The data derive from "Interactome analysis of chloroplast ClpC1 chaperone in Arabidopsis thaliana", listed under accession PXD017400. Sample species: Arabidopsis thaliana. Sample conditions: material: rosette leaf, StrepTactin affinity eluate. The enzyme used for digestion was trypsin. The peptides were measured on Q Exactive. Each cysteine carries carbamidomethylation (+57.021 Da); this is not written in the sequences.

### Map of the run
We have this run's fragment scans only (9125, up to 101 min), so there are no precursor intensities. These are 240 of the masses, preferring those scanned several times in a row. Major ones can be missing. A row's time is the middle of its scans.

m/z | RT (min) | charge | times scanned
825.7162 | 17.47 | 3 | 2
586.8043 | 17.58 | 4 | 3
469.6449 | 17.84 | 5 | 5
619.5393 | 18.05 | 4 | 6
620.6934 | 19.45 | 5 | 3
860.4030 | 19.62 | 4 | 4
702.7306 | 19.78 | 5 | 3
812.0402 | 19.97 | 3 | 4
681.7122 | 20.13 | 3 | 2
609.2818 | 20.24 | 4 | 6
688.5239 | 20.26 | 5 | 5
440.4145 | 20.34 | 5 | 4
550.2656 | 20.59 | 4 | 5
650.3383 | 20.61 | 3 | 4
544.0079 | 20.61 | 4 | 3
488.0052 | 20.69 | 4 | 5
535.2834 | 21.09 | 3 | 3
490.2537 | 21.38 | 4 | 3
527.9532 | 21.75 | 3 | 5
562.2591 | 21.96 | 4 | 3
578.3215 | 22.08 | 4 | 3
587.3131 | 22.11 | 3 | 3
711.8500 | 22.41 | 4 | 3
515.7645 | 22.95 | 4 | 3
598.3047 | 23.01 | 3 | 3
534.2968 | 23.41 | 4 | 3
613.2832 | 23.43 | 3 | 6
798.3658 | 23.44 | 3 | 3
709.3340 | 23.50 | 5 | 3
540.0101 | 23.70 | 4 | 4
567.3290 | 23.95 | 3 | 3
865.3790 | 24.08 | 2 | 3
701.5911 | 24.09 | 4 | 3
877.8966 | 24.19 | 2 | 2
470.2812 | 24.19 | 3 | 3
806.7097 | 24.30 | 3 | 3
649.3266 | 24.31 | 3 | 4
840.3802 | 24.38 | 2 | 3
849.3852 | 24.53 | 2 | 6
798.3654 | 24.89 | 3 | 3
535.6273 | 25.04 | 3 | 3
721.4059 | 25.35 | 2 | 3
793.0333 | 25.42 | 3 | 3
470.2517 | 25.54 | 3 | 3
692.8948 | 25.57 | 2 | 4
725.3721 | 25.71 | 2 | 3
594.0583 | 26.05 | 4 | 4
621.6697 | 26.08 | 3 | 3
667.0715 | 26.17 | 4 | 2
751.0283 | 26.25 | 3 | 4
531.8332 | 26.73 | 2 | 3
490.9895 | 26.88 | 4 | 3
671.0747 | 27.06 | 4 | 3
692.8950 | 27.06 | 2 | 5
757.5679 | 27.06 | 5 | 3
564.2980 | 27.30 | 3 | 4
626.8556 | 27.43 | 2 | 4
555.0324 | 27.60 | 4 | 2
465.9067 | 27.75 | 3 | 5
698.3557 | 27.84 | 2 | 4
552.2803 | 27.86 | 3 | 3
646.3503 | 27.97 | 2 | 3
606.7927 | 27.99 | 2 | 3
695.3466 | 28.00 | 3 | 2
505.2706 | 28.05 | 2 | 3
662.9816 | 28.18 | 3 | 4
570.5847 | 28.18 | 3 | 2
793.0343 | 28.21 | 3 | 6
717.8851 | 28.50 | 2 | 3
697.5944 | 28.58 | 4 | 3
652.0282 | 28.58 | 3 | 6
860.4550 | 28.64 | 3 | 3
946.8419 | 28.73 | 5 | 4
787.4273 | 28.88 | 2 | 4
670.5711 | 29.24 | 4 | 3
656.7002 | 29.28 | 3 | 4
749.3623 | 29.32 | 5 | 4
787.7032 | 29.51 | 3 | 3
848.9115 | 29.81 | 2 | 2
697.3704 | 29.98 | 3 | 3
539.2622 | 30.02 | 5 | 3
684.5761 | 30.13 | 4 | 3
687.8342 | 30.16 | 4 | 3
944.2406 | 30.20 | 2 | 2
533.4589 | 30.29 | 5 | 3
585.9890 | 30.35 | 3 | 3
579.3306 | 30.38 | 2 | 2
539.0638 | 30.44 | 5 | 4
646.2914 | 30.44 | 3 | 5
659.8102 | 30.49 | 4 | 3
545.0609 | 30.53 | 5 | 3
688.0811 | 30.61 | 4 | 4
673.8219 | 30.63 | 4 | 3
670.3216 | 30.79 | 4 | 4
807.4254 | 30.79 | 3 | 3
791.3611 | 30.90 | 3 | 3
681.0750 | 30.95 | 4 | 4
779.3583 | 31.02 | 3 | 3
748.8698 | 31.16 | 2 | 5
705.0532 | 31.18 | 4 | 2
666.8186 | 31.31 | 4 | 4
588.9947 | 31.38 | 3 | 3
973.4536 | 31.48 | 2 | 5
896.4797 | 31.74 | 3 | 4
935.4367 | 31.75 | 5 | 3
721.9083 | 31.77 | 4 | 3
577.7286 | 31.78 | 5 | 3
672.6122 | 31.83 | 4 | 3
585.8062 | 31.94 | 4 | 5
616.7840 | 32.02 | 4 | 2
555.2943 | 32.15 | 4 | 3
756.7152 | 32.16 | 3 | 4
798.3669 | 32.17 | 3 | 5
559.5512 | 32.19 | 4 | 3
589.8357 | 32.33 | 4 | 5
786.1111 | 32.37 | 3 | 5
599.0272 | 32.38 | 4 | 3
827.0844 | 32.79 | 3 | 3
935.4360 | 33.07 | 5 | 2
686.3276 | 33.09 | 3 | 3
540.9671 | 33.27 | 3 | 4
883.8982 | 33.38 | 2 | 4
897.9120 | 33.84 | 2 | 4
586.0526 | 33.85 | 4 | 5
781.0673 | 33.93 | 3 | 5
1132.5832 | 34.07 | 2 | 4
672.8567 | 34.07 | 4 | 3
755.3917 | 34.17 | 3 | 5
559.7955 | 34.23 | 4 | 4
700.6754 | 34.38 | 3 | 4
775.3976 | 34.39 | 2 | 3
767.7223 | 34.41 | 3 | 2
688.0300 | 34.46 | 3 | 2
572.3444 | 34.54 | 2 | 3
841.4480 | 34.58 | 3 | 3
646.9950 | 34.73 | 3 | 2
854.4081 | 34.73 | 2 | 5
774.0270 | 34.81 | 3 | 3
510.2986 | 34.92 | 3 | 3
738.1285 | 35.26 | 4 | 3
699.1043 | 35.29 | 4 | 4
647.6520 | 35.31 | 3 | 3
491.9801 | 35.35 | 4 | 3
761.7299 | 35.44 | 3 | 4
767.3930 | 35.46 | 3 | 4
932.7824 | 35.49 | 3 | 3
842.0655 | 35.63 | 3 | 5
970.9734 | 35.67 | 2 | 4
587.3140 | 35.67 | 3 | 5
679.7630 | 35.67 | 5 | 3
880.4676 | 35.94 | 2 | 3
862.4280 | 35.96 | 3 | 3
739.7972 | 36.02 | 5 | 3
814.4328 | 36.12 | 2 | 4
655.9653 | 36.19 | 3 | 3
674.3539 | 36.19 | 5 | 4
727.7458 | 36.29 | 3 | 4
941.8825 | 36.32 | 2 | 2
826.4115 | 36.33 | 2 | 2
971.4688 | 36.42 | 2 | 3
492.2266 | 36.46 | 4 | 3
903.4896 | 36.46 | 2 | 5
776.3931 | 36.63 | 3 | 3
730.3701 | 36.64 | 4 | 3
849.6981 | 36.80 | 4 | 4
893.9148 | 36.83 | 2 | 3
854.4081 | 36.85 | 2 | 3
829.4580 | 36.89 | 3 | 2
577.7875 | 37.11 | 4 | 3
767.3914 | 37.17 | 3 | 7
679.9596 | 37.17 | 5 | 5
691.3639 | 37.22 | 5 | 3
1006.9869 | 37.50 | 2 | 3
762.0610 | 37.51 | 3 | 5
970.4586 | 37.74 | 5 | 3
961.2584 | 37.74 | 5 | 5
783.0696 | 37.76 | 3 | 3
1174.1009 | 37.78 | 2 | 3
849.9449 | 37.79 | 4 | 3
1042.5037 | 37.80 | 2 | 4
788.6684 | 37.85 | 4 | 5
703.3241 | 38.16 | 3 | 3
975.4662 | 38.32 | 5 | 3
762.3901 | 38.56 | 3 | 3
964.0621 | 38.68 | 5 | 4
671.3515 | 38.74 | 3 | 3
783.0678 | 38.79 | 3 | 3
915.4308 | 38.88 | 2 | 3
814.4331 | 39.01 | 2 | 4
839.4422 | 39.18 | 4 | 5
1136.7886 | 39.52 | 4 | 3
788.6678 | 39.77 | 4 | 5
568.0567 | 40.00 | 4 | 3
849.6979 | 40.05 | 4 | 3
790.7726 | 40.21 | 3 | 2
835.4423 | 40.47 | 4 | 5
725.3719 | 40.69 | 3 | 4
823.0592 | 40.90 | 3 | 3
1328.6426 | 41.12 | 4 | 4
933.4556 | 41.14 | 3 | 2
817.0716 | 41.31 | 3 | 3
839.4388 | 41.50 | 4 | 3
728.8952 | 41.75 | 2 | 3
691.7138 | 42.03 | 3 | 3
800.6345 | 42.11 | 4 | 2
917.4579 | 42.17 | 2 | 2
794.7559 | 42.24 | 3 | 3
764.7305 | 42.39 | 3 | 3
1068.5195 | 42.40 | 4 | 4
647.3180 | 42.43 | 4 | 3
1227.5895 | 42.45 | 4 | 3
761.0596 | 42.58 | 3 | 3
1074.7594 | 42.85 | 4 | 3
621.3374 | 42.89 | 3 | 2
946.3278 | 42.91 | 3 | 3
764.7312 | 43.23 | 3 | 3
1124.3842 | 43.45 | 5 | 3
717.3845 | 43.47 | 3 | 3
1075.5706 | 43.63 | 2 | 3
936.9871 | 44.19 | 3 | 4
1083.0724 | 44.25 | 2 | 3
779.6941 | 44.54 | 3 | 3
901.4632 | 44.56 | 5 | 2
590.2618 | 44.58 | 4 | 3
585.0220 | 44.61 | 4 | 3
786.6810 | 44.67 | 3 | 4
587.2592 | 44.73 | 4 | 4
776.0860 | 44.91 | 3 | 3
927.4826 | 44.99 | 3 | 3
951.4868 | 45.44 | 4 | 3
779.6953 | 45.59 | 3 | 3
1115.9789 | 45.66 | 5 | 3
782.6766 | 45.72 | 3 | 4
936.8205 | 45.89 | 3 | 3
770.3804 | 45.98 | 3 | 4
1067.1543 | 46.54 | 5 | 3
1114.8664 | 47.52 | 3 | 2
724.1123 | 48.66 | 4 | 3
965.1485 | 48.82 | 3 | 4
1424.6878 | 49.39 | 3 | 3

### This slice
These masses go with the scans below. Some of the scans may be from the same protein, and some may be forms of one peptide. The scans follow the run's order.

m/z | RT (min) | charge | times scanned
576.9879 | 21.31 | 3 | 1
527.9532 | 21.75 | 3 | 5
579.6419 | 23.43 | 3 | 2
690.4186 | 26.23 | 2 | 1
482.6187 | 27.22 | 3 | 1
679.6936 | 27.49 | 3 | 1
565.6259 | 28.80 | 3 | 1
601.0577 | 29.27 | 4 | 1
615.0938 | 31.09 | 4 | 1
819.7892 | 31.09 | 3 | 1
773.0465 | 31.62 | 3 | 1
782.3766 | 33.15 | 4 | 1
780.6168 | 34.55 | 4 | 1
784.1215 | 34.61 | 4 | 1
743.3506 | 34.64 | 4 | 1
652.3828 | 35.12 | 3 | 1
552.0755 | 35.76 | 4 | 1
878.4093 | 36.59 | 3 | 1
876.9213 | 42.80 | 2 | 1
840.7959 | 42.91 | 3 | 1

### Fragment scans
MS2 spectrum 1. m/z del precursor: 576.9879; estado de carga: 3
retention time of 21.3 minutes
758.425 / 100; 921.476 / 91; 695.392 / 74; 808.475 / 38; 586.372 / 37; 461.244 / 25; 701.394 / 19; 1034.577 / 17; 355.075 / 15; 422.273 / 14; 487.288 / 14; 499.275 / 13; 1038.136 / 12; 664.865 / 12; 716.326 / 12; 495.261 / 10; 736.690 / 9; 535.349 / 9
Fragment ions:
* 461.24 = y8^2
* 499.28 = b4
* 586.37 = y5
* 695.39 = b6
* 701.39 = y6
* 758.43 = y7
* 808.48 = b7
* 921.48 = y8
* 1034.58 = y9
Leading candidate: CVK[+14.0157]PPVIYGDVSRPK (0.35) or something else (0.65)

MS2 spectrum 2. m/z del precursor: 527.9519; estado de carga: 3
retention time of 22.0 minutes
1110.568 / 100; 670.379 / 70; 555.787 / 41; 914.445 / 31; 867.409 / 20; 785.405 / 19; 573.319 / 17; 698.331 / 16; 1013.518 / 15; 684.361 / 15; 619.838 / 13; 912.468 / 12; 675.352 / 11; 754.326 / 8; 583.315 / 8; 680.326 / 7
Fragment ions:
* 555.79 = y10^2
* 573.32 = y5
* 619.84 = y11^2
* 670.38 = y6
* 675.35 = y12-H2O^2
* 684.36 = y12^2
* 785.41 = y7
* 912.47 = b8
* 914.45 = y8
* 1013.52 = y9
* 1110.57 = y10
Leading candidate: TIEKPVEDPSELPK (0.99)

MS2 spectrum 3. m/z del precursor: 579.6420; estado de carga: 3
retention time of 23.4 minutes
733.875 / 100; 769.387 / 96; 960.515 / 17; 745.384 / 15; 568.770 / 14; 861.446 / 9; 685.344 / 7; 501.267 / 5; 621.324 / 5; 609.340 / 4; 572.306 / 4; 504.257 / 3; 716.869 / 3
Fragment ions:
* 609.34 = y5
* 685.34 = y11^2
* 733.88 = y12^2
* 769.39 = y13^2
Leading candidate: AKAPENFRVDYAISR (0.90)

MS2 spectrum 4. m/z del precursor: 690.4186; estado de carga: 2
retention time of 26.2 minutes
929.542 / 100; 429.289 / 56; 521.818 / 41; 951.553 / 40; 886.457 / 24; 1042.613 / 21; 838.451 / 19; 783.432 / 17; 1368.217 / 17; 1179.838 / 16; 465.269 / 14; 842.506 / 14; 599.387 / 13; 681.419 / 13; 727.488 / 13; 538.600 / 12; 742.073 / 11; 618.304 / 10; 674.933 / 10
Fragment ions:
* 429.29 = y4
* 465.27 = y9^2
* 521.82 = y10^2
* 599.39 = y6
* 681.42 = precursor-H2O^2
* 727.49 = y7
* 838.45 = b8
* 842.51 = y8
* 929.54 = y9
* 951.55 = b9
* 1042.61 = y10
Leading candidate: [-17.0265]-QLIISDKGLPGKK (0.99)

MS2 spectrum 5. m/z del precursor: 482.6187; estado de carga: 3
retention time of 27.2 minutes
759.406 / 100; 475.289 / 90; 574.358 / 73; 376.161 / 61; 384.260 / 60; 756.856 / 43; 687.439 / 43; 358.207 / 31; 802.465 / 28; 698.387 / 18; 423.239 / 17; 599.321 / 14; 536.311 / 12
Fragment ions:
* 358.21 = y3-H2O
* 384.26 = b4
* 475.29 = y4
* 574.36 = y5
* 687.44 = y6
* 759.41 = b7
* 802.47 = y7
Leading candidate: KIAAPYDLVVQTK (0.90)

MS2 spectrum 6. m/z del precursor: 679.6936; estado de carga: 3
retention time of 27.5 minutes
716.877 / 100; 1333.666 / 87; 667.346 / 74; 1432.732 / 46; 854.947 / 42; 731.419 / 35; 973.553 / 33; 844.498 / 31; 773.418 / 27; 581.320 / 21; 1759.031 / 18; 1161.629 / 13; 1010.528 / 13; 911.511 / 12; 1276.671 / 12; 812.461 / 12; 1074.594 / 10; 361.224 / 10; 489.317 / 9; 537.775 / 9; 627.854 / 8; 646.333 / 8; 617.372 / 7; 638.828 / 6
Fragment ions:
* 361.22 = y3
* 489.32 = y4
* 581.32 = y10^2
* 617.37 = y5
* 638.83 = y11^2
* 667.35 = y12^2
* 716.88 = y13^2
* 731.42 = y6
* 773.42 = y14^2
* 844.50 = y7
* 854.95 = y15^2
* 973.55 = y8
* 1074.59 = y9
* 1161.63 = y10
* 1276.67 = y11
* 1333.67 = y12
* 1432.73 = y13
Leading candidate: GASIYIVGDSTEINQKVSR (0.99)

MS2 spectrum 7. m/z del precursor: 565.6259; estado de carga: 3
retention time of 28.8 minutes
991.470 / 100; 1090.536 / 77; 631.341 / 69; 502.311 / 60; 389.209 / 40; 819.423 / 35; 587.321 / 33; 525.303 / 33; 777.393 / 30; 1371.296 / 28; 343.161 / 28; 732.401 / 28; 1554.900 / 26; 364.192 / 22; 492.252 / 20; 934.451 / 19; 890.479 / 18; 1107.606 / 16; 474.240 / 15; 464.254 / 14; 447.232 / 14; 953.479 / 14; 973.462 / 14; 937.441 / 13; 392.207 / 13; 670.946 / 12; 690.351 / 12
Against scan 6, the neutral mass is about 342.20 Da lighter. Shifted by that mass: scan 6's y6 to 389.21 (y3 here), y8 to 631.34 (y5 here), y9 to 732.40 (y6 here), y10 to 819.42 (y7 here), y11 to 934.45 (y8 here).
Fragment ions:
* 389.21 = y3
* 464.25 = a5
* 474.24 = b5-H2O
* 492.25 = b5
* 587.32 = b6-H2O
* 631.34 = y5
* 732.40 = y6
* 819.42 = y7
* 934.45 = y8
* 973.46 = y9-H2O
* 991.47 = y9
* 1090.54 = y10
Leading candidate: GASIYIVGDSTEINQK (0.99)

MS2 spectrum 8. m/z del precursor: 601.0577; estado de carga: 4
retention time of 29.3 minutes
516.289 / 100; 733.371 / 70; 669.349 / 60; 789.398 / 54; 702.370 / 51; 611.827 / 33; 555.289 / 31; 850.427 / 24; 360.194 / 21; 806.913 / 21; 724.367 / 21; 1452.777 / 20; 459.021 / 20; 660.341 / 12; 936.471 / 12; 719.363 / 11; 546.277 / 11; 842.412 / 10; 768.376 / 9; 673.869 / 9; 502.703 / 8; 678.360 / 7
Fragment ions:
* 360.19 = y3
* 516.29 = y5
* 546.28 = b10-H2O^2
* 555.29 = b10^2
* 611.83 = b11^2
* 660.34 = b12-H2O^2
* 669.35 = b12^2
* 702.37 = y6
* 724.37 = b13-H2O^2
* 733.37 = b13^2
* 789.40 = y7
* 806.91 = b14^2
* 850.43 = b15^2
* 936.47 = y8
Leading candidate: RLTGK[+27.9949]HETASIDQFSWGVANR (0.10) or RLTGKHETAS[+27.9949]IDQFSWGVANR (0.10) or RLTGKHET[+27.9949]ASIDQFSWGVANR (0.05) or RLT[+27.9949]GKHETASIDQFSWGVANR (0.05) or something else (0.70)
The peaks do not settle the modification site.

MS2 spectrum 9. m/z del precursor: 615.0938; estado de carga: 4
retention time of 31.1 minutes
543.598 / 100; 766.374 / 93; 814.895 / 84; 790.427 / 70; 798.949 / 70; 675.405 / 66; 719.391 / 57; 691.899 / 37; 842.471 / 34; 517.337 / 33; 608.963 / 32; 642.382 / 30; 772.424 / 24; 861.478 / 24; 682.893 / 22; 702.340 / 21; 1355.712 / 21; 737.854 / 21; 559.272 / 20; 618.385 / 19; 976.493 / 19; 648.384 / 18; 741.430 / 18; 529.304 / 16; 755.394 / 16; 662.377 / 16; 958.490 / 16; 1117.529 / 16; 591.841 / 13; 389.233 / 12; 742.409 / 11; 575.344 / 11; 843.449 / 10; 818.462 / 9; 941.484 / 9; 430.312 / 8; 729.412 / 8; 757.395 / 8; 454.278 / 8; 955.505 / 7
Fragment ions:
* 517.34 = y5
* 529.30 = b5
* 591.84 = b11^2
* 618.39 = y6
* 642.38 = b6
* 648.38 = b12^2
* 675.41 = y7
* 682.89 = b13-H2O^2
* 691.90 = b13^2
* 741.43 = b14^2
* 772.42 = y8-H2O
* 790.43 = y8
* 798.95 = b15^2
* 843.45 = y9-H2O
* 861.48 = y9
* 958.49 = y10-H2O
* 976.49 = y10
Leading candidate: LKTGEILSPKDISVDADGTSLAVK (0.90)

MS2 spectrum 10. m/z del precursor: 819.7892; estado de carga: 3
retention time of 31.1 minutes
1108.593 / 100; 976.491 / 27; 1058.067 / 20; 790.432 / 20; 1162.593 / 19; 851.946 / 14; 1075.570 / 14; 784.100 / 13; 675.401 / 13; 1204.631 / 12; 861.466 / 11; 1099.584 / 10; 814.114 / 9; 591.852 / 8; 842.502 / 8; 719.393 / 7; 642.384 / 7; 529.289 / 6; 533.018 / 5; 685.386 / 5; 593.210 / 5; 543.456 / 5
Same neutral mass as scan 9, in a different charge state and at about the same time. Shared peaks include that scan's b6, b11^2, y7, y8, y9 and y10.
Fragment ions:
* 529.29 = b5
* 591.85 = b11^2
* 642.38 = b6
* 675.40 = y7
* 790.43 = y8
* 814.11 = precursor-NH3^3
* 842.50 = b8
* 851.95 = y17^2
* 861.47 = y9
* 976.49 = y10
* 1058.07 = y21^2
* 1075.57 = y11
* 1099.58 = y22-H2O^2
* 1108.59 = y22^2
* 1162.59 = y12
Leading candidate: LKTGEILSPKDISVDADGTSLAVK (0.99)

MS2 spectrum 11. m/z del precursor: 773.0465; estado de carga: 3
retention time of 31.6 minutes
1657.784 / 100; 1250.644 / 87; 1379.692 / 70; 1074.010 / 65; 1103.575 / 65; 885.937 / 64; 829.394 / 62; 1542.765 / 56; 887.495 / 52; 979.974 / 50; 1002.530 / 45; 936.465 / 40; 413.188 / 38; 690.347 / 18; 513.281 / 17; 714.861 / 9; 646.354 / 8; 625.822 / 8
Fragment ions:
* 625.82 = y11^2
* 690.35 = y12^2
* 829.39 = y14^2
* 885.94 = y15^2
* 887.50 = y8
* 936.47 = y16^2
* 979.97 = y17^2
* 1002.53 = y9
* 1074.01 = y19^2
* 1103.58 = y10
* 1250.64 = y11
* 1379.69 = y12
* 1542.77 = y13
* 1657.78 = y14
Leading candidate: AVSTSTIDYEFTDGGKEVELR (0.99)

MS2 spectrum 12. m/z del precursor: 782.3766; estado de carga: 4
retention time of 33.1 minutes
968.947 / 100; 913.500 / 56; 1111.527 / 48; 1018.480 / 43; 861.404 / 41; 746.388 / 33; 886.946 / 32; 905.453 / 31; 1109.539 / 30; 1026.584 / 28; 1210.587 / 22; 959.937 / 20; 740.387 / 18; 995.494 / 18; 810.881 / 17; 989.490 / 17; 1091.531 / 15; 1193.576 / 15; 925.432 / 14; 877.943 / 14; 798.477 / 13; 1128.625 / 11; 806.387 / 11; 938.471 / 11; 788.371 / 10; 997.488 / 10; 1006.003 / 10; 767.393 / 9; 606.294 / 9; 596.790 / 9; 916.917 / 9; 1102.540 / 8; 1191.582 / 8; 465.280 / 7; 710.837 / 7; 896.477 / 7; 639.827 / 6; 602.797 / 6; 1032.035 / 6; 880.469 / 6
Fragment ions:
* 602.80 = y10^2
* 710.84 = y12^2
* 788.37 = b7-H2O
* 806.39 = b7
* 810.88 = y14^2
* 861.40 = y15^2
* 905.45 = b8
* 916.92 = y16-NH3^2
* 925.43 = y16^2
* 959.94 = y17-H2O^2
* 968.95 = y17^2
* 1018.48 = y18^2
* 1091.53 = b9
* 1111.53 = y19^2
Leading candidate: HLYSGFTVWVSQTEATDEESAKEEARR (0.90)

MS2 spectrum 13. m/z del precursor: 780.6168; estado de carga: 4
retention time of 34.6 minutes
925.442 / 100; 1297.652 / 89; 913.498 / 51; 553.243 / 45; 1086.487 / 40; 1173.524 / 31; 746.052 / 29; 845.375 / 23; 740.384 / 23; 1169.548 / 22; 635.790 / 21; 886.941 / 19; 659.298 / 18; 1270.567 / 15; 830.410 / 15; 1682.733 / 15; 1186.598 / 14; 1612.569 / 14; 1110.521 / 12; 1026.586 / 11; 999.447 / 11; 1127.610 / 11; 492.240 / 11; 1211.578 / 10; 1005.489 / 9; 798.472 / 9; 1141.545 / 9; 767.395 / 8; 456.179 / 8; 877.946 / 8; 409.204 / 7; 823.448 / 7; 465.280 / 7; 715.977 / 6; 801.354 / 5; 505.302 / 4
Fragment ions:
* 492.24 = y4
* 553.24 = internal PPGWD
* 635.79 = y12^2
* 659.30 = b6
* 845.38 = b7
* 925.44 = b16^2
* 999.45 = y9
* 1086.49 = y10
* 1169.55 = b10
* 1173.52 = y11
* 1270.57 = y12
* 1297.65 = b11
Leading candidate: LGCRGDWPNIKPPGWDPSSDTGPHPQFT (0.90)

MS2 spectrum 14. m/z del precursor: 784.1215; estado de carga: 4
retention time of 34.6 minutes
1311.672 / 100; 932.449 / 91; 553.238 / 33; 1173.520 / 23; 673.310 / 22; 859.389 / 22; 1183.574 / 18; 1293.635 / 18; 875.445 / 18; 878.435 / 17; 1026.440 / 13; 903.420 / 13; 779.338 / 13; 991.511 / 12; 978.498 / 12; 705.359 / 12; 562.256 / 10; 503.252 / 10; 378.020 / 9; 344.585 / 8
Fragment ions:
* 553.24 = internal PPGWD
* 673.31 = b6
* 859.39 = b7
* 932.45 = b16^2
* 1173.52 = y11
* 1183.57 = b10
* 1311.67 = b11
Leading candidate: LGCR[+14.0157]GDWPNIKPPGWDPSSDTGPHPQFT (0.30) or LGCRGD[+14.0157]WPNIKPPGWDPSSDTGPHPQFT (0.10) or something else (0.60)
The peaks do not settle the modification site.

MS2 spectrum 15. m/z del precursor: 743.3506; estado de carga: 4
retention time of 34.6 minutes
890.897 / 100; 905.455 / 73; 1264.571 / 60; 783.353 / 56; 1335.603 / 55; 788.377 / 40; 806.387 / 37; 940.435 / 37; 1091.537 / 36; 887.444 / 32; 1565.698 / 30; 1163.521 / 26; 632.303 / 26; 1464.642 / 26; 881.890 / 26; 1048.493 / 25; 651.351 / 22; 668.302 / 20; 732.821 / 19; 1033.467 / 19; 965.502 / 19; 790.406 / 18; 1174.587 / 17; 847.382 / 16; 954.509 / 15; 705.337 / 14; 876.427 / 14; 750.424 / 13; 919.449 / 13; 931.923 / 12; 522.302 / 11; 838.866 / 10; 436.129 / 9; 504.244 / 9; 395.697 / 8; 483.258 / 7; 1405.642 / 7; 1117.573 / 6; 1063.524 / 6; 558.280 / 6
Relative to scan 12, this peptide measures about 156.10 Da lighter. The peaks in common include scan 12's b7, b8 and b9. Shifted by that mass, divided by the ion's charge: that scan's y14^2 to 732.82 (y13^2 here), y15^2 to 783.35 (y14^2 here), y16^2 to 847.38 (y15^2 here), y17^2 to 890.90 (y16^2 here), y18^2 to 940.44 (y17^2 here).
Fragment ions:
* 504.24 = y4
* 668.30 = y12^2
* 705.34 = b6
* 732.82 = y13^2
* 783.35 = y14^2
* 788.38 = b7-H2O
* 790.41 = y7
* 806.39 = b7
* 838.87 = y15-NH3^2
* 847.38 = y15^2
* 881.89 = y16-H2O^2
* 887.44 = b8-H2O
* 890.90 = y16^2
* 905.46 = b8
* 919.45 = y8
* 931.92 = y17-NH3^2
* 940.44 = y17^2
* 1033.47 = y18^2
* 1048.49 = y9
* 1091.54 = b9
* 1163.52 = y10
* 1264.57 = y11
* 1335.60 = y12
* 1464.64 = y13
* 1565.70 = y14
Leading candidate: HLYSGFTVWVSQTEATDEESAKEEAR (0.99)

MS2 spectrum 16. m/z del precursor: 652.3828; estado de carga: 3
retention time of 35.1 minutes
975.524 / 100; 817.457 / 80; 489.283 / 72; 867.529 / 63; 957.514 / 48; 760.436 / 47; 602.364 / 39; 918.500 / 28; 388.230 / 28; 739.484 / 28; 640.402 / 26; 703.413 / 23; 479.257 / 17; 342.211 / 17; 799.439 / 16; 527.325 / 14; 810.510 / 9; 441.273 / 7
Fragment ions:
* 388.23 = y4
* 441.27 = internal DILV
* 479.26 = y11-H2O^2
* 489.28 = y5
* 527.33 = b5
* 602.36 = y6
* 640.40 = b6
* 703.41 = y7
* 739.48 = b7
* 760.44 = y8
* 799.44 = y9-H2O
* 810.51 = b8
* 817.46 = y9
* 867.53 = b9
* 918.50 = y10
* 957.51 = y11-H2O
* 975.52 = y11
Leading candidate: GKIDILVAGIGTGGTITGVGR (0.99)

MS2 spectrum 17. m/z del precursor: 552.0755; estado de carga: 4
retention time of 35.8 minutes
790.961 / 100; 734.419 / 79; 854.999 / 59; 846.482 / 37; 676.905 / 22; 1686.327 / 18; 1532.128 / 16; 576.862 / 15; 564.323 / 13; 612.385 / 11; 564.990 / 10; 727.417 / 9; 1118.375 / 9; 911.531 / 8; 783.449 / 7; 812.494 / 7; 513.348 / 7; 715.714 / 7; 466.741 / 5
Fragment ions:
* 513.35 = y4
* 576.86 = y10^2
* 612.39 = y11^2
* 676.91 = y12^2
* 734.42 = y13^2
* 790.96 = y14^2
* 812.49 = y7
* 846.48 = y15-NH3^2
* 855.00 = y15^2
* 911.53 = y16^2
Leading candidate: GGIGVIQIDEAALREGLPLRK (0.90)

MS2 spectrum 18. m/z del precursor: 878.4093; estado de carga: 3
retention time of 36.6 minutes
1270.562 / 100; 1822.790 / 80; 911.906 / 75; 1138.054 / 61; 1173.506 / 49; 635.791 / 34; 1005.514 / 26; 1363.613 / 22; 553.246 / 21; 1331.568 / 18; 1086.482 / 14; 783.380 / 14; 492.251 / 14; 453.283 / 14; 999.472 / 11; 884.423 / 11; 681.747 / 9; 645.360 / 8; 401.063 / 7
Compared with scan 13, the neutral mass is about 486.23 Da lighter. Shared peaks include that scan's y4, y10, y11, y12 and y12^2.
Fragment ions:
* 453.28 = internal PNIK
* 492.25 = y4
* 635.79 = y12^2
* 783.38 = y7
* 884.42 = y8
* 911.91 = y17^2
* 999.47 = y9
* 1005.51 = b9
* 1086.48 = y10
* 1138.05 = y21^2
* 1173.51 = y11
* 1270.56 = y12
* 1822.79 = y17
Leading candidate: GDWPNIKPPGWDPSSDTGPHPQFT (0.90)

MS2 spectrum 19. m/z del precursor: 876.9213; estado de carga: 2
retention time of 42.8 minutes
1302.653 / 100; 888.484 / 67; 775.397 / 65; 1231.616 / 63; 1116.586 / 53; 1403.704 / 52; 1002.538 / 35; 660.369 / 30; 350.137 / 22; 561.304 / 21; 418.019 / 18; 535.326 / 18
Fragment ions:
* 350.14 = b3
* 561.30 = y5
* 660.37 = y6
* 775.40 = y7
* 888.48 = y8
* 1116.59 = y10
* 1231.62 = y11
* 1302.65 = y12
* 1403.70 = y13
Leading candidate: YDATADDLIDVIEGSR (0.99)

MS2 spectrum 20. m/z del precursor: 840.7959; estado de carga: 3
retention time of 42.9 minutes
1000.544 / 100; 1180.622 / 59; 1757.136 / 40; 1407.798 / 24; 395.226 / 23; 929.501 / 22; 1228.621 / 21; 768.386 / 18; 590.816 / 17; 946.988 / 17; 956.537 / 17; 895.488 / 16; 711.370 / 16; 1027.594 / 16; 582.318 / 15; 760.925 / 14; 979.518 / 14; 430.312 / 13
Fragment ions:
* 395.23 = b4-H2O
* 590.82 = b12^2
* 760.93 = b15^2
* 895.49 = b9
* 929.50 = y9
* 1000.54 = y10
* 1180.62 = b12
Leading candidate: [+42.0106]-AVSIKPEAGVEGLNIADNAAQLIGK (0.35) or something else (0.65)

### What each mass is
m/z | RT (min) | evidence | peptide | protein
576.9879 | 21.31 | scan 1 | CVK[+14.0157]PPVIYGDVSRPK (only a guess) | MS1 (or a close relative), if the peptide is right
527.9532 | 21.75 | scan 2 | TIEKPVEDPSELPK | GLN2
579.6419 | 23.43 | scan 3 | AKAPENFRVDYAISR | LFNR2
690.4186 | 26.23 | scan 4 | [-17.0265]-QLIISDKGLPGKK | SKL2
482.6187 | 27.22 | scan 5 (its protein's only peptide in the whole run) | KIAAPYDLVVQTK | PDX11 (rests on one peptide)
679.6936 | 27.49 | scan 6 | GASIYIVGDSTEINQKVSR | SKL2
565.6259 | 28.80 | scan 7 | GASIYIVGDSTEINQK | SKL2
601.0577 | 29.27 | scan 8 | RLTGK[+27.9949]HETASIDQFSWGVANR (only a guess) | GLN2, if the peptide is right
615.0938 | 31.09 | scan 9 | LKTGEILSPKDISVDADGTSLAVK | SKL2
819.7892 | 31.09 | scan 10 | LKTGEILSPKDISVDADGTSLAVK | SKL2
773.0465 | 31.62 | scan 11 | AVSTSTIDYEFTDGGKEVELR | SKL2
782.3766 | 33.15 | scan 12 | HLYSGFTVWVSQTEATDEESAKEEARR | SKL2
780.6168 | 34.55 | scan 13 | LGCRGDWPNIKPPGWDPSSDTGPHPQFT | SKL2
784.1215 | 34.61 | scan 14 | LGCR[+14.0157]GDWPNIKPPGWDPSSDTGPHPQFT (only a guess) | SKL2, if the peptide is right
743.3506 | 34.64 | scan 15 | HLYSGFTVWVSQTEATDEESAKEEAR | SKL2
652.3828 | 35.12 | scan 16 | GKIDILVAGIGTGGTITGVGR | OASB
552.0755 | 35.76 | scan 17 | GGIGVIQIDEAALREGLPLRK | MS1 (or a close relative)
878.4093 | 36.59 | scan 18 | GDWPNIKPPGWDPSSDTGPHPQFT | SKL2
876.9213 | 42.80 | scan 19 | YDATADDLIDVIEGSR | DRG3
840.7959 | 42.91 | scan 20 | [+42.0106]-AVSIKPEAGVEGLNIADNAAQLIGK (only a guess) | OASB, if the peptide is right

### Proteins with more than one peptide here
- Scans 4, 6, 7, 9, 10, 11, 12, 13, 15 and 18: 9 peptides of Probable inactive shikimate kinase like 2, chloroplastic (SKL2, O82290). These scans cover residues 72-92, 95-118, 185-203, 277-303, 342-354 and 360-387 of its 387 residues. Scan 14 may belong here too.